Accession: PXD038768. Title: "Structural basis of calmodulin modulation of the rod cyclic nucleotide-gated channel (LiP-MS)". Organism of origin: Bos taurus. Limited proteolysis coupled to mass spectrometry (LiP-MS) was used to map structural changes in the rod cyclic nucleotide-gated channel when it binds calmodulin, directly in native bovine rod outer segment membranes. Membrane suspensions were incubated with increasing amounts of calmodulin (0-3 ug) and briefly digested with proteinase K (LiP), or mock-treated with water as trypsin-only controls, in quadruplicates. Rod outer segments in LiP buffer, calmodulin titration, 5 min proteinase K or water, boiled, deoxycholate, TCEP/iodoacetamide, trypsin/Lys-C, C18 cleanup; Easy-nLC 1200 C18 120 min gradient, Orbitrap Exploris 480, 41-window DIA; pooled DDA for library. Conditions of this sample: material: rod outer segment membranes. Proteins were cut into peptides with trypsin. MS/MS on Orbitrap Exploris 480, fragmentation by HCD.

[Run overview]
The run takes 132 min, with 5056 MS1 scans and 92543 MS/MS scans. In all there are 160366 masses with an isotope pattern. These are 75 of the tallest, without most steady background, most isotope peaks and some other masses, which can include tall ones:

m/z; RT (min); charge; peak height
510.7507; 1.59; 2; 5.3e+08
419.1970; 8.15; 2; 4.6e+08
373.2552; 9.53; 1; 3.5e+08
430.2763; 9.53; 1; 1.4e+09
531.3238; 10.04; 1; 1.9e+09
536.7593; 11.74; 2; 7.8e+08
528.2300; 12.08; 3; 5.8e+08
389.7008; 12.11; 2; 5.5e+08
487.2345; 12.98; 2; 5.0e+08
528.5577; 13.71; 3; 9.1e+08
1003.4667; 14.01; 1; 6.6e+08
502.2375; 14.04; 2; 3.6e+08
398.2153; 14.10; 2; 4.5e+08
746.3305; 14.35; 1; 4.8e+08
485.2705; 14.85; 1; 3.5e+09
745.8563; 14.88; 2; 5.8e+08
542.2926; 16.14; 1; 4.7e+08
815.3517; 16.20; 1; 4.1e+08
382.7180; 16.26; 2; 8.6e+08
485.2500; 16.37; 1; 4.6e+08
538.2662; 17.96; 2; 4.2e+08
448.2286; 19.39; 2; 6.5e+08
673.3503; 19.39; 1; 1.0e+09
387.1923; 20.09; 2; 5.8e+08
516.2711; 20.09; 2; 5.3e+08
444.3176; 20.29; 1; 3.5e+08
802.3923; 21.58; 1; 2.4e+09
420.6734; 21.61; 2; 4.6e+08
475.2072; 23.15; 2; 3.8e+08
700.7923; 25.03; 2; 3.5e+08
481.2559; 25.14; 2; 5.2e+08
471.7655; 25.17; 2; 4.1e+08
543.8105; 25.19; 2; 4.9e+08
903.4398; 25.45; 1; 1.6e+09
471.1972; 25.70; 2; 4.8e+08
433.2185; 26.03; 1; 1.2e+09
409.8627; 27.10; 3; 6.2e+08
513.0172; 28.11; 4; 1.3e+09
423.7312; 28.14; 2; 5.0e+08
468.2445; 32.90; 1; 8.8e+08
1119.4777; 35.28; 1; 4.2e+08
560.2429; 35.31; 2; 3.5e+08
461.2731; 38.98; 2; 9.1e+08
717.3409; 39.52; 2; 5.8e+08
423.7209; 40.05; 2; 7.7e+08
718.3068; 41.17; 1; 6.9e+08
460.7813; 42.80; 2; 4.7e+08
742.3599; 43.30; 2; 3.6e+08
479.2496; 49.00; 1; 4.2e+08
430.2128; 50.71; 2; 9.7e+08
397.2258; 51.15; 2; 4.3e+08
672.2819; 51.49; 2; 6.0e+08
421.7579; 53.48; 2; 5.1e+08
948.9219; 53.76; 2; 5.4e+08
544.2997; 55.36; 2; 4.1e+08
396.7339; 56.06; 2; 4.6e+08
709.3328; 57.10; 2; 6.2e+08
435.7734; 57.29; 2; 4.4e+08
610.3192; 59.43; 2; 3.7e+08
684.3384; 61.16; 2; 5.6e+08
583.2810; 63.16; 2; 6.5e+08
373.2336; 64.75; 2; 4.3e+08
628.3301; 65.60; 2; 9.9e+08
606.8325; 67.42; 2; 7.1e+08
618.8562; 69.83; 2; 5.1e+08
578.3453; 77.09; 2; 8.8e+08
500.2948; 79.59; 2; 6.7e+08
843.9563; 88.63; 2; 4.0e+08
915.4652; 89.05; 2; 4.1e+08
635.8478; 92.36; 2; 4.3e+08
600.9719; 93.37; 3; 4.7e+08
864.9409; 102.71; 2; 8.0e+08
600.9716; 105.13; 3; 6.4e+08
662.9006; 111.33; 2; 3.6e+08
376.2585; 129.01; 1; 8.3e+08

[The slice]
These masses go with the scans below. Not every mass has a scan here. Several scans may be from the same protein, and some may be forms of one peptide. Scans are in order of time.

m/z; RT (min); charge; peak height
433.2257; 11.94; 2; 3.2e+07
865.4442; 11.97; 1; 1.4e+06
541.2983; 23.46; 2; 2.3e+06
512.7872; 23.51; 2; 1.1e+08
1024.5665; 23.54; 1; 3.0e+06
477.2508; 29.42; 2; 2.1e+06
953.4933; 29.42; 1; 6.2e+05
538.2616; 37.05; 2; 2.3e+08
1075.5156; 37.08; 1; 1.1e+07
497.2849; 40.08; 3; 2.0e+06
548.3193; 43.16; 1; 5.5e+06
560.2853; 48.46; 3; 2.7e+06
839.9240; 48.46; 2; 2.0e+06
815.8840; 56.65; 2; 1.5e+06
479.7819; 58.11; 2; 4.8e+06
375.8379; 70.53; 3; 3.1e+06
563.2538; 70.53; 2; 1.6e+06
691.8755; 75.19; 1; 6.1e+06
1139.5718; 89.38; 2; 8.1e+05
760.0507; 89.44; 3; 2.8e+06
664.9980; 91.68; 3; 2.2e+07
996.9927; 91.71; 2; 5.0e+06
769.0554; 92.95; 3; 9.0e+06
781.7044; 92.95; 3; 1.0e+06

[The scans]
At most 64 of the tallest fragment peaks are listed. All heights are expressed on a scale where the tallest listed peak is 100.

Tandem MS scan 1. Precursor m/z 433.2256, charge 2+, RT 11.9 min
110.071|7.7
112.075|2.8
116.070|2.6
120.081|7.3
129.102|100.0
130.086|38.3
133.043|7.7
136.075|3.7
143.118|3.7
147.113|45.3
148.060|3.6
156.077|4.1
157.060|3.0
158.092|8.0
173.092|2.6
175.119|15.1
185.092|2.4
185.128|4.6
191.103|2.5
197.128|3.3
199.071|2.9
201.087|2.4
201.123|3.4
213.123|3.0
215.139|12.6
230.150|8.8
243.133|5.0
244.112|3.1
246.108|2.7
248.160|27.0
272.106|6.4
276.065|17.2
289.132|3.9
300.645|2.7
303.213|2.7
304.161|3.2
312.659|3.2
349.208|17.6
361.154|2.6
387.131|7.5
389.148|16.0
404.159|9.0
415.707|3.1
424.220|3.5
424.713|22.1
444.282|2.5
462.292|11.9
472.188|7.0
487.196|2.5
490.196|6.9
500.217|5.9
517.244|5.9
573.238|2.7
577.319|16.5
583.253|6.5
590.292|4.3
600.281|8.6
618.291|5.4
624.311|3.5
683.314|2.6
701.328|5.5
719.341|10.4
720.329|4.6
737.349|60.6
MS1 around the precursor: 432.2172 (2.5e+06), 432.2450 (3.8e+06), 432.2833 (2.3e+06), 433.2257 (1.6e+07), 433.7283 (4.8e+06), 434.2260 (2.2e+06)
Leading candidate: KC[+57.0215]DLTTK (99%)
From: a variant or close relative of Ras-related protein Rab-1B (RAB1B, Q2HJH2)
Labelled peaks: 147.113 = y1, 248.160 = y2, 349.208 = y3, 462.292 = y4, 577.319 = y5, 737.349 = y6, 289.132 = b2, 404.159 = b3, 517.244 = b4, 618.291 = b5, 719.341 = b6, 129.102 = y1-H2O, 130.086 = y1-NH3, 230.150 = y2-H2O, 444.282 = y4-H2O, 720.329 = y6-NH3, 272.106 = b2-NH3, 387.131 = b3-NH3, 500.217 = b4-NH3, 600.281 = b5-H2O, 300.645 = b5-H2O^2, 701.328 = b6-H2O, 590.292 = a5, 424.220 = parent-H2O^2, 424.713 = parent-NH3^2, 197.128 = LT-H2O internal, 215.139 = LT internal, 276.065 = C[+57.0215]D internal, 389.148 = C[+57.0215]DL internal, 490.196 = C[+57.0215]DLT internal, 133.043 = Imm-C(cam)

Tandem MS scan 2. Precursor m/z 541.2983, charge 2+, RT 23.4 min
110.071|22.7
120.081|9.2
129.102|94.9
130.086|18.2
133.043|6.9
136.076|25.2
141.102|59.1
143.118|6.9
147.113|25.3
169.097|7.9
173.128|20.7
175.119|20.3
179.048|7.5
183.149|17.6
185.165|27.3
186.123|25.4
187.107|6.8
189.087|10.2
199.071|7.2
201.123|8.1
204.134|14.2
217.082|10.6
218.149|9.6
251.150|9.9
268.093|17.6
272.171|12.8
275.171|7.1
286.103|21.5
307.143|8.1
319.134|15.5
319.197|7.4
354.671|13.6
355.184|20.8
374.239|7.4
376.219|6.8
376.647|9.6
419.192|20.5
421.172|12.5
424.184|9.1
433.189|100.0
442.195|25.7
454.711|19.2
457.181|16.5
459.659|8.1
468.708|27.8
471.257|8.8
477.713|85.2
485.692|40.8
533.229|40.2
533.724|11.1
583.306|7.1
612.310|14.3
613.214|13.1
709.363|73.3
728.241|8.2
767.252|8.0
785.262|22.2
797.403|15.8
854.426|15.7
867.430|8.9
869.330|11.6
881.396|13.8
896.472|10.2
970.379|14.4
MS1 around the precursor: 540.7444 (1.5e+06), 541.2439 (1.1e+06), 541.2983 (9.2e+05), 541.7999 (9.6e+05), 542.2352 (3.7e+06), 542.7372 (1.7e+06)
Leading candidate: [+57.0215]-KVVDYTTAK (30%); else K[+57.0215]VVDYTTAK (10%); else something else (60%)
These differ only in where the modification sits.
From: a variant or close relative of Ras-related protein Rab-1B (RAB1B, Q2HJH2), if the peptide is right
Labelled peaks under the best match: 147.113 = y1, 218.149 = y2, 319.197 = y3, 583.306 = y5, 797.403 = y7, 896.472 = y8, 186.123 = b1, 129.102 = y1-H2O, 130.086 = y1-NH3, 201.123 = y2-NH3, 136.076 = Imm-Y

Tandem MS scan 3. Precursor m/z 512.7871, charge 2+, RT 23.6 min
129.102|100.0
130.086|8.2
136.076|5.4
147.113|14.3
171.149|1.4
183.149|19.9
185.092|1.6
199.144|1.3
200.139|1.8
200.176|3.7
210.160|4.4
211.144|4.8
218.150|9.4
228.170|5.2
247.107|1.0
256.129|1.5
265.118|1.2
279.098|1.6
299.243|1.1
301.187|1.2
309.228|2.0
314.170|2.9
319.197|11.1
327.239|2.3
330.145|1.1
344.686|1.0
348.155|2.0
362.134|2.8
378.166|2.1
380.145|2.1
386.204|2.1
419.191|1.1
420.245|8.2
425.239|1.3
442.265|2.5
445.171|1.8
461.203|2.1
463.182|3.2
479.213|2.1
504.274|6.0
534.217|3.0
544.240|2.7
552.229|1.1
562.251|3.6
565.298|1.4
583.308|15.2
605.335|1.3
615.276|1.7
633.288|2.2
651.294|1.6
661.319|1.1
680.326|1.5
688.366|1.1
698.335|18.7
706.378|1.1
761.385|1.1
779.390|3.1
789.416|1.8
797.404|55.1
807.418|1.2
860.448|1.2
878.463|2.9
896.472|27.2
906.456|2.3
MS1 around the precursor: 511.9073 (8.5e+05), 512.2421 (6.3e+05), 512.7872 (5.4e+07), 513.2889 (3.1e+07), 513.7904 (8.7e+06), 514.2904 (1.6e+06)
Leading candidate: KVVDYTTAK (99%)
From: a variant or close relative of Ras-related protein Rab-1B (RAB1B, Q2HJH2)
Labelled peaks: 147.113 = y1, 218.150 = y2, 319.197 = y3, 420.245 = y4, 583.308 = y5, 698.335 = y6, 797.404 = y7, 896.472 = y8, 228.170 = b2, 327.239 = b3, 442.265 = b4, 605.335 = b5, 706.378 = b6, 807.418 = b7, 878.463 = b8, 129.102 = y1-H2O, 130.086 = y1-NH3, 200.139 = y2-H2O, 301.187 = y3-H2O, 565.298 = y5-H2O, 680.326 = y6-H2O, 779.390 = y7-H2O, 210.160 = b2-H2O, 211.144 = b2-NH3, 309.228 = b3-H2O, 425.239 = b4-NH3, 688.366 = b6-H2O, 344.686 = b6-H2O^2, 789.416 = b7-H2O, 860.448 = b8-H2O, 200.176 = a2, 299.243 = a3, 504.274 = parent-NH3^2, 171.149 = VV-CO internal, 199.144 = VV internal, 247.107 = YT-H2O internal, 265.118 = YT internal, 279.098 = DY internal, 314.170 = VVD internal, 362.134 = DYT-H2O internal, 378.166 = VDY internal, 380.145 = DYT internal, 479.213 = VDYT internal, 136.076 = Imm-Y

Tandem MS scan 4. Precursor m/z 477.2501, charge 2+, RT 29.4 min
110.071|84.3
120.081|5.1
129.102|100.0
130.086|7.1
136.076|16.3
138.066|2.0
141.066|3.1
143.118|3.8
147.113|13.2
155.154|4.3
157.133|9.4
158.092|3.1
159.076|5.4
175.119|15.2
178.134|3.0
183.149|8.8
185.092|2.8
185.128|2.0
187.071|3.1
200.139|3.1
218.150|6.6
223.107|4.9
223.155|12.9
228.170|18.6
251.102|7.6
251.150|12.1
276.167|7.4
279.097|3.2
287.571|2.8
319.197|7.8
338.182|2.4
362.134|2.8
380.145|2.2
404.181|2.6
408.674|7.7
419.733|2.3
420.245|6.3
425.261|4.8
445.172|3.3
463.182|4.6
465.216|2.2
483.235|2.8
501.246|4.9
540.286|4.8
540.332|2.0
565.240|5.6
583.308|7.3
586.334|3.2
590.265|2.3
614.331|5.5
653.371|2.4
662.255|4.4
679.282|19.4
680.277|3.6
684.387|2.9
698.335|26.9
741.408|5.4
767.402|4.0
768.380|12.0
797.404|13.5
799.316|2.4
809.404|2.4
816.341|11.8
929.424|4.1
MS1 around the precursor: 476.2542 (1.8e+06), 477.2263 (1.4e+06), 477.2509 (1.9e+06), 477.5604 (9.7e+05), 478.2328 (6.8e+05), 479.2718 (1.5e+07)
Compared with scan 3, the neutral mass is about 71.07 Da lighter. The peaks in common include scan 3's y1, y2, y3, y4, y5, y6 and y7.
Leading candidate: [+57.0215]-VVDYTTAK (90%)
From: a variant or close relative of Ras-related protein Rab-1B (RAB1B, Q2HJH2)
Labelled peaks: 147.113 = y1, 218.150 = y2, 319.197 = y3, 420.245 = y4, 583.308 = y5, 698.335 = y6, 797.404 = y7, 130.086 = y1-NH3, 200.139 = y2-H2O, 129.102 = a1, 228.170 = a2, 362.134 = DYT-H2O internal, 380.145 = DYT internal, 136.076 = Imm-Y

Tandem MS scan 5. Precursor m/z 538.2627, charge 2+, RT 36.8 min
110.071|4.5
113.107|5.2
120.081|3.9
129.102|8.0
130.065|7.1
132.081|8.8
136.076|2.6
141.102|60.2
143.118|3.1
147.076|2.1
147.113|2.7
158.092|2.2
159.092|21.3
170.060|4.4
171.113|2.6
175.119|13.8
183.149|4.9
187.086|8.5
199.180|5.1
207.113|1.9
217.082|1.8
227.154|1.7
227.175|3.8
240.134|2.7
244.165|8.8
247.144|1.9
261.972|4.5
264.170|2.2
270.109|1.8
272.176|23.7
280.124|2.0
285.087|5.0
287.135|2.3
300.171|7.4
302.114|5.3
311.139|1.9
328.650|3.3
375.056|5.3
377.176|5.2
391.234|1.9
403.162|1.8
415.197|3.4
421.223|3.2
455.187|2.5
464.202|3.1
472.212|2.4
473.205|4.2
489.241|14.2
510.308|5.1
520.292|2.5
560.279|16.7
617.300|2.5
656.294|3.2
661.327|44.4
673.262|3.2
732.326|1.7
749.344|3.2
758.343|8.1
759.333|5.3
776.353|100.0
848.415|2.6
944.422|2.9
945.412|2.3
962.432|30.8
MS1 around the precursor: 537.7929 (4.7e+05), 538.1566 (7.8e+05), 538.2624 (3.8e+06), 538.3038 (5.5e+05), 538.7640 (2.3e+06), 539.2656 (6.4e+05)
Leading candidate: IWDTAGQER (85%); else LWDTAGQER (10%)
I/L variants: identical fragment masses.
From: Ras-related protein Rab-1B (RAB1B, Q2HJH2) (or a close relative)
Labelled peaks under the best match: 175.119 = y1, 489.241 = y4, 560.279 = y5, 661.327 = y6, 776.353 = y7, 962.432 = y8, 300.171 = b2, 415.197 = b3, 158.092 = y1-NH3, 287.135 = y2-NH3, 472.212 = y4-NH3, 758.343 = y7-H2O, 759.333 = y7-NH3, 944.422 = y8-H2O, 945.412 = y8-NH3, 473.205 = y8-NH3^2, 272.176 = a2, 217.082 = DT internal, 302.114 = WD internal, 403.162 = WDT internal, 159.092 = Imm-W

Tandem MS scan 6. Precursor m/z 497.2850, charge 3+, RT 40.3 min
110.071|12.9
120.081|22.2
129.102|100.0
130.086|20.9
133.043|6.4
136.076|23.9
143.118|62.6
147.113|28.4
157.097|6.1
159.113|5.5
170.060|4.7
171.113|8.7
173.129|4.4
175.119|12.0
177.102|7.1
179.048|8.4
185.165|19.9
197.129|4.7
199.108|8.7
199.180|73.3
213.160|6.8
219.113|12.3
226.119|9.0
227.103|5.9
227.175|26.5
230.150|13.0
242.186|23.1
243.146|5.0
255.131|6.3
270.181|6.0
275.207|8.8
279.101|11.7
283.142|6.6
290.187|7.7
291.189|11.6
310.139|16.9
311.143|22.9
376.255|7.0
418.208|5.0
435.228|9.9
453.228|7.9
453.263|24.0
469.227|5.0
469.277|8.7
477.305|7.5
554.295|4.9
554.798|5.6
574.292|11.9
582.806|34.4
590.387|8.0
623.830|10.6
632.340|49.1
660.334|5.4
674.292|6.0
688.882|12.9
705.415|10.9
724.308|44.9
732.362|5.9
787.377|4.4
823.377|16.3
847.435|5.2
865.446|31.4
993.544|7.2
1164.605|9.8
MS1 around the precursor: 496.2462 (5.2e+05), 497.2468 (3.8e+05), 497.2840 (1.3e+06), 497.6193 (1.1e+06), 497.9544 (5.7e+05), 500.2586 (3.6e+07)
Leading candidate: LLVGNKC[+57.0215]DLTTKK (99%)
From: a variant or close relative of Ras-related protein Rab-1B (RAB1B, Q2HJH2)
Labelled peaks: 147.113 = y1, 275.207 = y2, 376.255 = y3, 477.305 = y4, 590.387 = y5, 705.415 = y6, 865.446 = y7, 993.544 = y8, 554.295 = y9^2, 1164.605 = y10, 582.806 = y10^2, 632.340 = y11^2, 688.882 = y12^2, 227.175 = b2, 129.102 = y1-H2O, 130.086 = y1-NH3, 230.150 = y4-H2O^2, 847.435 = y7-H2O, 574.292 = y10-NH3^2, 623.830 = y11-NH3^2, 199.180 = a2, 270.181 = LVG internal, 133.043 = Imm-C(cam), 554.798 = y9^2 isotope

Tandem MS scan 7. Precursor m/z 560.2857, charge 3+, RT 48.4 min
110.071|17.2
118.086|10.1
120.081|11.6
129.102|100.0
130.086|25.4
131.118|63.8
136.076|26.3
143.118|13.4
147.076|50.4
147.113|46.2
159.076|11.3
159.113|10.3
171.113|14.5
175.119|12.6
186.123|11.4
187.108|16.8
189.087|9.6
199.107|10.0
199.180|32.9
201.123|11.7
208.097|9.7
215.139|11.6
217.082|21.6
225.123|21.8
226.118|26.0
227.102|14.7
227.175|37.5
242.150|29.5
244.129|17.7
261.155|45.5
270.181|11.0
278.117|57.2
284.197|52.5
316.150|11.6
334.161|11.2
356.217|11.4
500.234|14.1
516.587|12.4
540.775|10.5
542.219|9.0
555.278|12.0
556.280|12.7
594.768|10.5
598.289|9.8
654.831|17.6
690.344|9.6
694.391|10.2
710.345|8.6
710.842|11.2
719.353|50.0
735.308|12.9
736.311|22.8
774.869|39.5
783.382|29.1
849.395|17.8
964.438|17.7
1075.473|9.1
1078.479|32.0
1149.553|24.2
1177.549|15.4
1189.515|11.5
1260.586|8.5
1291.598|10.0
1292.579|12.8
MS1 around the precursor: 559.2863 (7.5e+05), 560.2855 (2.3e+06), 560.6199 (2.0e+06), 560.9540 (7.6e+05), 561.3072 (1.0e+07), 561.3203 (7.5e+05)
Leading candidate: LQEIDRYASENVNK (99%)
From: Ras-related protein Rab-1B (RAB1B, Q2HJH2)
Labelled peaks: 147.113 = y1, 261.155 = y2, 690.344 = y6, 540.775 = y9^2, 598.289 = y10^2, 654.831 = y11^2, 719.353 = y12^2, 783.382 = y13^2, 242.150 = b2, 129.102 = y1-H2O, 130.086 = y1-NH3, 244.129 = y2-NH3, 710.345 = y12-H2O^2, 710.842 = y12-NH3^2, 774.869 = y13-NH3^2, 225.123 = b2-NH3, 136.076 = Imm-Y

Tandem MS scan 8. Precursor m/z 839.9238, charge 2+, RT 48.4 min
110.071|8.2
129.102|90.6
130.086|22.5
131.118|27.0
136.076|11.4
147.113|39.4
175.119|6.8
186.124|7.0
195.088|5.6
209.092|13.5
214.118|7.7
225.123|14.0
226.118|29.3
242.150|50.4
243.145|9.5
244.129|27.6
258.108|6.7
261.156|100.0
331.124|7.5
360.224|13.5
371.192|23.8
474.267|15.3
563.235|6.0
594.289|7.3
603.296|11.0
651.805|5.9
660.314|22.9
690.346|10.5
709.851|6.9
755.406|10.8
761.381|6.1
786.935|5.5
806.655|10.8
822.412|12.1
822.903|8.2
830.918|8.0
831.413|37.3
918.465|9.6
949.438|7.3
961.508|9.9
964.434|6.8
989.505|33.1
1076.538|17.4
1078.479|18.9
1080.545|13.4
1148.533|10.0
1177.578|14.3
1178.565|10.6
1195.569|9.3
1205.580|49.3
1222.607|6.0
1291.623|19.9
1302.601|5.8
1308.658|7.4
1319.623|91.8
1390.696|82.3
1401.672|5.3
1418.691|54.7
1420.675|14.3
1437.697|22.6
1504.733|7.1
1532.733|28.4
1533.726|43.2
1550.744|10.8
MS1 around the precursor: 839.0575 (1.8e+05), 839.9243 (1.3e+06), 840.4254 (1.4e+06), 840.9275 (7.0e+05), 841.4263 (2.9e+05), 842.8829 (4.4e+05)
Same neutral mass as scan 7, in a different charge state and at about the same time. Recurring here: that scan's b2, y1, y2 and y6.
Leading candidate: LQEIDRYASENVNK (99%)
From: Ras-related protein Rab-1B (RAB1B, Q2HJH2)
Labelled peaks: 147.113 = y1, 261.156 = y2, 360.224 = y3, 474.267 = y4, 690.346 = y6, 761.381 = y7, 1080.545 = y9, 1195.569 = y10, 1308.658 = y11, 1437.697 = y12, 242.150 = b2, 371.192 = b3, 755.406 = b6, 918.465 = b7, 989.505 = b8, 1076.538 = b9, 1205.580 = b10, 603.296 = b10^2, 1319.623 = b11, 660.314 = b11^2, 1418.691 = b12, 709.851 = b12^2, 1532.733 = b13, 129.102 = y1-H2O, 130.086 = y1-NH3, 243.145 = y2-H2O, 244.129 = y2-NH3, 1291.623 = y11-NH3, 1420.675 = y12-NH3, 225.123 = b2-NH3, 594.289 = b10-H2O^2, 1302.601 = b11-NH3, 651.805 = b11-NH3^2, 1401.672 = b12-NH3, 961.508 = a8, 1177.578 = a10, 1390.696 = a12, 1504.733 = a13, 830.918 = parent-H2O^2, 831.413 = parent-NH3^2, 186.124 = NV-CO internal, 214.118 = NV internal, 258.108 = QE internal, 331.124 = SEN internal, 136.076 = Imm-Y, 1533.726 = b13 isotope

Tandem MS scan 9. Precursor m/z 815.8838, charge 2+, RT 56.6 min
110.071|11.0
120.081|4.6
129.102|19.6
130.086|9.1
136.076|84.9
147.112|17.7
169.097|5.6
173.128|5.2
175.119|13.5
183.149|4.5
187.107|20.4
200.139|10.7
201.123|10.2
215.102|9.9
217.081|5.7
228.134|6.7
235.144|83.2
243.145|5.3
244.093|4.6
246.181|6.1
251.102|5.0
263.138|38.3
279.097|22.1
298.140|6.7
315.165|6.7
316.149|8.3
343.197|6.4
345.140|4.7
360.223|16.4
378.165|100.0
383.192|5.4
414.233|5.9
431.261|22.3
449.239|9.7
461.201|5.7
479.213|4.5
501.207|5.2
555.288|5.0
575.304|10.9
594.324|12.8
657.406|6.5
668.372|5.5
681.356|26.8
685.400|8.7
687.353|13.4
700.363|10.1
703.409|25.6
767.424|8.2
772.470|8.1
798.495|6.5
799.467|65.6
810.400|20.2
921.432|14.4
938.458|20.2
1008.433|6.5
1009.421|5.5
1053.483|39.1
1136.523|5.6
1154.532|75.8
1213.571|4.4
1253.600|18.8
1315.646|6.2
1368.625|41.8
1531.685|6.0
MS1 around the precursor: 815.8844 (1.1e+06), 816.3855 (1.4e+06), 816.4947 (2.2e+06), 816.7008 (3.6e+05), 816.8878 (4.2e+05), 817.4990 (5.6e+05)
Leading candidate: VYDVTDQESYANVK (99%)
From: Ras-related protein Rab-1B (RAB1B, Q2HJH2)
Labelled peaks: 147.112 = y1, 246.181 = y2, 360.223 = y3, 431.261 = y4, 594.324 = y5, 681.356 = y6, 810.400 = y7, 938.458 = y8, 1053.483 = y9, 1154.532 = y10, 1253.600 = y11, 1368.625 = y12, 1531.685 = y13, 263.138 = b2, 378.165 = b3, 129.102 = y1-H2O, 130.086 = y1-NH3, 343.197 = y3-NH3, 414.233 = y4-NH3, 921.432 = y8-NH3, 1136.523 = y10-H2O, 235.144 = a2, 173.128 = VT-CO internal, 187.107 = DV-CO internal, 201.123 = VT internal, 215.102 = DV internal, 217.081 = TD internal, 244.093 = DQ internal, 251.102 = SY internal, 279.097 = YD internal, 298.140 = DVT-H2O internal, 316.149 = DVT internal, 345.140 = TDQ internal, 479.213 = YDVT internal, 136.076 = Imm-Y

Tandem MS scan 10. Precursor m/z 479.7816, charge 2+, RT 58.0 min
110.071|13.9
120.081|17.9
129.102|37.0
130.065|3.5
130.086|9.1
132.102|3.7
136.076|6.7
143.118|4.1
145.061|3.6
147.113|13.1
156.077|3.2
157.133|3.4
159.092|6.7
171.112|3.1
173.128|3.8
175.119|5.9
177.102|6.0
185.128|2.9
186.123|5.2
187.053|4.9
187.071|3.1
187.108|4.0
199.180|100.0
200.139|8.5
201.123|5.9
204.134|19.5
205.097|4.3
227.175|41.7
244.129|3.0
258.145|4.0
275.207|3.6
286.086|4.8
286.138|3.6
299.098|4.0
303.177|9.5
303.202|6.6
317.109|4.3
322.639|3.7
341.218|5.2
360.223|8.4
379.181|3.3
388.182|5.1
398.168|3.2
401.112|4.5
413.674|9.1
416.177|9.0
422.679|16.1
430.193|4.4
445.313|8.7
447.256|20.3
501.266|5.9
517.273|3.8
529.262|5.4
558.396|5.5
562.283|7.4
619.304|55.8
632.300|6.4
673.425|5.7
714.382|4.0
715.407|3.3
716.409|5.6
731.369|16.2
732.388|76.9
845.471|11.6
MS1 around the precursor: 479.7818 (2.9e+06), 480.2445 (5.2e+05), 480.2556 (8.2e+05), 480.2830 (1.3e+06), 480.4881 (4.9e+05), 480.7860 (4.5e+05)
Leading candidate: IILGDSGVGK (35%); else LLIGDSGVGK (30%); else LIIGDSGVGK (30%)
I/L variants: identical fragment masses.
From: Ras-related protein Rab-1B (RAB1B, Q2HJH2) (or a close relative)
Labelled peaks under the best match: 147.113 = y1, 204.134 = y2, 303.202 = y3, 360.223 = y4, 447.256 = y5, 562.283 = y6, 619.304 = y7, 732.388 = y8, 845.471 = y9, 227.175 = b2, 129.102 = y1-H2O, 130.086 = y1-NH3, 186.123 = y2-H2O, 187.108 = y2-NH3, 714.382 = y8-H2O, 199.180 = a2, 143.118 = LG-CO internal, 145.061 = SG internal, 171.112 = LG internal, 244.129 = SGV internal, 286.138 = LGD internal, 317.109 = GDSG internal

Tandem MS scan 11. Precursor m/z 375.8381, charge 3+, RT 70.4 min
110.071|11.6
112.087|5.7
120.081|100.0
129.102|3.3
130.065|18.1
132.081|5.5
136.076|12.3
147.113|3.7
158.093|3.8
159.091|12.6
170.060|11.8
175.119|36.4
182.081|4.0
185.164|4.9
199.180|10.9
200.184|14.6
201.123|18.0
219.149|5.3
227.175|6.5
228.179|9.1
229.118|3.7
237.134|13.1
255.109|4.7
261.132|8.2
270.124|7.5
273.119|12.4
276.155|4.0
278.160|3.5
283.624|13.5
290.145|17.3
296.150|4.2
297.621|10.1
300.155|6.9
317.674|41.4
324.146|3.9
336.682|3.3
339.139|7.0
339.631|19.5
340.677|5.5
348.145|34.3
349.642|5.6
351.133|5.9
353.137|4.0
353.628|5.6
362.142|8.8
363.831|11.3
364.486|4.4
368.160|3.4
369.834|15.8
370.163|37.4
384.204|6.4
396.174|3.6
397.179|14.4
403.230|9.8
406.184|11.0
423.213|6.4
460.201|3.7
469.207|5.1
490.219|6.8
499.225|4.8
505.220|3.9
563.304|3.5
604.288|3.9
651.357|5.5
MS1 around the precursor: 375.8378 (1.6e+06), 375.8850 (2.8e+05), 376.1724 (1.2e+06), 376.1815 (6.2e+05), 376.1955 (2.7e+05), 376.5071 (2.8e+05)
Leading candidate: QWLQEIDR plus a calcium ion in place of two protons (+37.947 Da), site not determined (90%)
From: Ras-related protein Rab-1B (RAB1B, Q2HJH2)
Labelled peaks: 175.119 = y1, 290.145 = y2, 403.230 = y3, 349.642 = y5^2, 406.184 = y6^2, 499.225 = y7^2, 158.093 = y1-NH3, 273.119 = y2-NH3, 397.179 = y6-H2O^2, 490.219 = y7-H2O^2, 369.834 = parent-H2O^3, 370.163 = parent-NH3^3, 112.087 = Imm-R-NH3, 159.091 = Imm-W

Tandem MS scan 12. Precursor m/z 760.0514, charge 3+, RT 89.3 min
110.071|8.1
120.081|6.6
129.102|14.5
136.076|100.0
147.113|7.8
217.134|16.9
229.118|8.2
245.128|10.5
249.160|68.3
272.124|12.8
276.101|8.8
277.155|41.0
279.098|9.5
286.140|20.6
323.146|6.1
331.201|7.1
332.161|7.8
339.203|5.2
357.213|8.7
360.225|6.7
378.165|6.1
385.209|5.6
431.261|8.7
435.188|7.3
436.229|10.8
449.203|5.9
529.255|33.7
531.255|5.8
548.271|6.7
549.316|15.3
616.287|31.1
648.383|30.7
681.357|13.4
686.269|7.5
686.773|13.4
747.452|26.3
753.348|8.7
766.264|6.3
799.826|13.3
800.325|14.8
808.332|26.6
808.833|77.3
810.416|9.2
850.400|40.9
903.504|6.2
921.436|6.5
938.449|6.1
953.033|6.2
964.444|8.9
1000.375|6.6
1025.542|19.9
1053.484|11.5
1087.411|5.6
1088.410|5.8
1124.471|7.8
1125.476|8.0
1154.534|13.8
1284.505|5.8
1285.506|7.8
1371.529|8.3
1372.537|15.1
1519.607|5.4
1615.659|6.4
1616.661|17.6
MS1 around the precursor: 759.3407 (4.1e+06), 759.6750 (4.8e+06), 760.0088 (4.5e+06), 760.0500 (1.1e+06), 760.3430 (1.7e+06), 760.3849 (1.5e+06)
Relative to scan 9, the neutral mass is about 647.38 Da heavier. The peaks in common include that scan's y1, y3, y4, y6, y9 and y10. Shifted by that mass: scan 9's b3 to 1025.542 (b10 here).
Leading candidate: GAHGIIVVYDVTDQESYANVK (99%)
From: Ras-related protein Rab-1B (RAB1B, Q2HJH2)
Labelled peaks: 147.113 = y1, 360.225 = y3, 431.261 = y4, 681.357 = y6, 1053.484 = y9, 1154.534 = y10, 323.146 = b4, 436.229 = b5, 549.316 = b6, 648.383 = b7, 747.452 = b8, 1025.542 = b10, 129.102 = y1-H2O, 921.436 = y8-NH3, 378.165 = VYD internal, 110.071 = Imm-H, 136.076 = Imm-Y

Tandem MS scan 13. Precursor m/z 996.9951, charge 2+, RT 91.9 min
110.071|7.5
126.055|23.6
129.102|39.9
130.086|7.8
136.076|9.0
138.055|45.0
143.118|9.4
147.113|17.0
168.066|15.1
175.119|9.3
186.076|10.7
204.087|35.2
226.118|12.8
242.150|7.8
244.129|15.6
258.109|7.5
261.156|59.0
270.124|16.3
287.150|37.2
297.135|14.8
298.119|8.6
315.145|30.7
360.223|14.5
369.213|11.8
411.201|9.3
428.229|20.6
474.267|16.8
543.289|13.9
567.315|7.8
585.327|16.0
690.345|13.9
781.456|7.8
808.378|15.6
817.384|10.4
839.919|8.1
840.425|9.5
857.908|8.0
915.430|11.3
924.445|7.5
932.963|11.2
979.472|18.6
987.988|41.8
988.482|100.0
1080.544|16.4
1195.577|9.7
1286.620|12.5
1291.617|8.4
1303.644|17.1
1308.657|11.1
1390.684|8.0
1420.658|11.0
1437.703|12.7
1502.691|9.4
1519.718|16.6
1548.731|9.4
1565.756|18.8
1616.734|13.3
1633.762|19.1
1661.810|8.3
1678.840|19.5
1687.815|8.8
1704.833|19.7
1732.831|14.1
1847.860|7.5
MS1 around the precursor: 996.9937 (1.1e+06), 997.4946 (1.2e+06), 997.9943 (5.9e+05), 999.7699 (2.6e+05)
Relative to scan 7, this peptide measures about 314.14 Da heavier. Recurring here: scan 7's y1, y2 and y6.
Leading candidate: QWLQEIDRYASENVNK (99%)
From: Ras-related protein Rab-1B (RAB1B, Q2HJH2)
Labelled peaks: 147.113 = y1, 261.156 = y2, 360.223 = y3, 474.267 = y4, 690.345 = y6, 924.445 = y8, 1080.544 = y9, 1195.577 = y10, 1308.657 = y11, 1437.703 = y12, 1565.756 = y13, 1678.840 = y14, 839.919 = y14^2, 932.963 = y15^2, 315.145 = b2, 428.229 = b3, 1303.644 = b10, 1390.684 = b11, 1519.718 = b12, 1633.762 = b13, 817.384 = b13^2, 1732.831 = b14, 129.102 = y1-H2O, 130.086 = y1-NH3, 244.129 = y2-NH3, 1291.617 = y11-NH3, 1420.658 = y12-NH3, 1548.731 = y13-NH3, 1661.810 = y14-NH3, 297.135 = b2-H2O, 298.119 = b2-NH3, 411.201 = b3-NH3, 1286.620 = b10-NH3, 1502.691 = b12-NH3, 1616.734 = b13-NH3, 808.378 = b13-H2O^2, 857.908 = b14-H2O^2, 915.430 = b15-NH3^2, 287.150 = a2, 1704.833 = a14, 987.988 = parent-H2O^2, 988.482 = parent-NH3^2, 242.150 = LQ internal, 258.109 = QE internal, 136.076 = Imm-Y, 840.425 = y14^2 isotope

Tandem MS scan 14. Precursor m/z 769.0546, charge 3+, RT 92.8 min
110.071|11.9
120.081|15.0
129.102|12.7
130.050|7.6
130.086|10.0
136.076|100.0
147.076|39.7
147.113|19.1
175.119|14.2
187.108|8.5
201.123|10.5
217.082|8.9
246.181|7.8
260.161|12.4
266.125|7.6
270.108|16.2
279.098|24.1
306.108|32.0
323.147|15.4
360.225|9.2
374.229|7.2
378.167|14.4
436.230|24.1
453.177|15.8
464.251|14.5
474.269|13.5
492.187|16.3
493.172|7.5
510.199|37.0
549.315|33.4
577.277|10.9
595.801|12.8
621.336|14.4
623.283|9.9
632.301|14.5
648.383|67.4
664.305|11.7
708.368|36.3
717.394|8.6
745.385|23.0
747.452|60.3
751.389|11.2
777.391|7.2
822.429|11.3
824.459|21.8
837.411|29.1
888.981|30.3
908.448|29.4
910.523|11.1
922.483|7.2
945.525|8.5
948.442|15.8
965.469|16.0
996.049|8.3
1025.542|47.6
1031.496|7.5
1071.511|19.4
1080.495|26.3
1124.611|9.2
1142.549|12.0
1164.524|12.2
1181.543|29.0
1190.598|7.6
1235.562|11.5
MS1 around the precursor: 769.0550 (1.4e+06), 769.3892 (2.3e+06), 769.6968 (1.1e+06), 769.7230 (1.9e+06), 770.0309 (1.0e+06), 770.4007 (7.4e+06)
Leading candidate: GAHGIIVVYDVTDQESFNNVK (99%)
From: a variant or close relative of Ras-related protein Rab-1B (RAB1B, Q2HJH2)
Labelled peaks: 147.113 = y1, 246.181 = y2, 360.225 = y3, 474.269 = y4, 621.336 = y5, 708.368 = y6, 837.411 = y7, 965.469 = y8, 1080.495 = y9, 1181.543 = y10, 266.125 = b3, 323.147 = b4, 436.230 = b5, 549.315 = b6, 648.383 = b7, 747.452 = b8, 374.229 = b8^2, 910.523 = b9, 1025.542 = b10, 1124.611 = b11, 129.102 = y1-H2O, 130.086 = y1-NH3, 948.442 = y8-NH3, 1164.524 = y10-NH3, 632.301 = y11-NH3^2, 1071.511 = b20-NH3^2, 201.123 = VT internal, 217.082 = TD internal, 279.098 = YD internal, 378.167 = VYD internal, 110.071 = Imm-H, 120.081 = Imm-F, 136.076 = Imm-Y
Apparently also in the isolation window: SREYQLNDSAAYYLNDLDR [z=3] - 175.119 = y1, 664.305 = b5, 745.385 = y6, 777.391 = b6, 908.448 = y7, 1142.549 = y9, 1235.562 = b11

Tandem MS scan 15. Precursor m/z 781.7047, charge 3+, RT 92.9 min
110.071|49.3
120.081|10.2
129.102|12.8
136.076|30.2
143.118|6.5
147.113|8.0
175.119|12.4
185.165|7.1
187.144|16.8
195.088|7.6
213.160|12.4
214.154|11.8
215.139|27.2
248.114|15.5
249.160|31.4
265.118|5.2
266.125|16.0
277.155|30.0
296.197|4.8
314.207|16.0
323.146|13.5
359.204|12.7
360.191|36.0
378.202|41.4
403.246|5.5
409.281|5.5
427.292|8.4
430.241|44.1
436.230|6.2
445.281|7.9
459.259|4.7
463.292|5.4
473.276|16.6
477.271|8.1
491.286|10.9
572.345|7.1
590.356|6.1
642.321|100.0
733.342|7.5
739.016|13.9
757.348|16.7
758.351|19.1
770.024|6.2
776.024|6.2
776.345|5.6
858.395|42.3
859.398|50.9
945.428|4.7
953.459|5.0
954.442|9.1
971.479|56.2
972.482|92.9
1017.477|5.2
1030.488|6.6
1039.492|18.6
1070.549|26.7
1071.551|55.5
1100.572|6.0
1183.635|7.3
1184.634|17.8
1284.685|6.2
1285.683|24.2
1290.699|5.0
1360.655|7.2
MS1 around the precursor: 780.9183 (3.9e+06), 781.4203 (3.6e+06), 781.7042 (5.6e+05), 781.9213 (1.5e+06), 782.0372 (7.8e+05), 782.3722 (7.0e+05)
Leading candidate: unassigned

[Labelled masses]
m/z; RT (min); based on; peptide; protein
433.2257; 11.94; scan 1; KC[+57.0215]DLTTK; a variant or close relative of RAB1B
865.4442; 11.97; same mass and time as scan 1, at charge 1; KC[+57.0215]DLTTK; a variant or close relative of RAB1B
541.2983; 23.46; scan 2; [+57.0215]-KVVDYTTAK (only a guess); a variant or close relative of RAB1B, if the peptide is right
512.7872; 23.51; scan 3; KVVDYTTAK; a variant or close relative of RAB1B
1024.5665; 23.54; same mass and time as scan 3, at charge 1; KVVDYTTAK; a variant or close relative of RAB1B
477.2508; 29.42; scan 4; [+57.0215]-VVDYTTAK; a variant or close relative of RAB1B
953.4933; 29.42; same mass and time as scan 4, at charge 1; [+57.0215]-VVDYTTAK; a variant or close relative of RAB1B
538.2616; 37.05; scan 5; IWDTAGQER; RAB1B (or a close relative)
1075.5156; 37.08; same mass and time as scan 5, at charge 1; IWDTAGQER; RAB1B (or a close relative)
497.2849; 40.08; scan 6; LLVGNKC[+57.0215]DLTTKK; a variant or close relative of RAB1B
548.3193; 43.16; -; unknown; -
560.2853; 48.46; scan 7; LQEIDRYASENVNK; RAB1B
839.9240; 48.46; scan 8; LQEIDRYASENVNK; RAB1B
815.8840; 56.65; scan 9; VYDVTDQESYANVK; RAB1B
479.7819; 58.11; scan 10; IILGDSGVGK (I or L uncertain); RAB1B (or a close relative)
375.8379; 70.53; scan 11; QWLQEIDR with a calcium ion in place of two protons (+37.947 Da); the site is not settled; RAB1B
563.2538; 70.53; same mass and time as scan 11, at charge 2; QWLQEIDR + a calcium ion in place of two protons (+37.947 Da) (site open); RAB1B
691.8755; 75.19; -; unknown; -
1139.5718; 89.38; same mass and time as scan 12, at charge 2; GAHGIIVVYDVTDQESYANVK; RAB1B
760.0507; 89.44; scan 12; GAHGIIVVYDVTDQESYANVK; RAB1B
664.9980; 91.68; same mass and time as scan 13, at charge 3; QWLQEIDRYASENVNK; RAB1B
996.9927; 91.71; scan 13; QWLQEIDRYASENVNK; RAB1B
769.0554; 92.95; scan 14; GAHGIIVVYDVTDQESFNNVK; a variant or close relative of RAB1B
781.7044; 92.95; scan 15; unknown; -

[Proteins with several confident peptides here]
- Scans 1, 3, 4, 5, 6, 7, 8, 9, 10, 11, 12, 13 and 14: 12 peptides of Ras-related protein Rab-1B (RAB1B, Q2HJH2) or of its close relatives. Scan 2 may belong here too.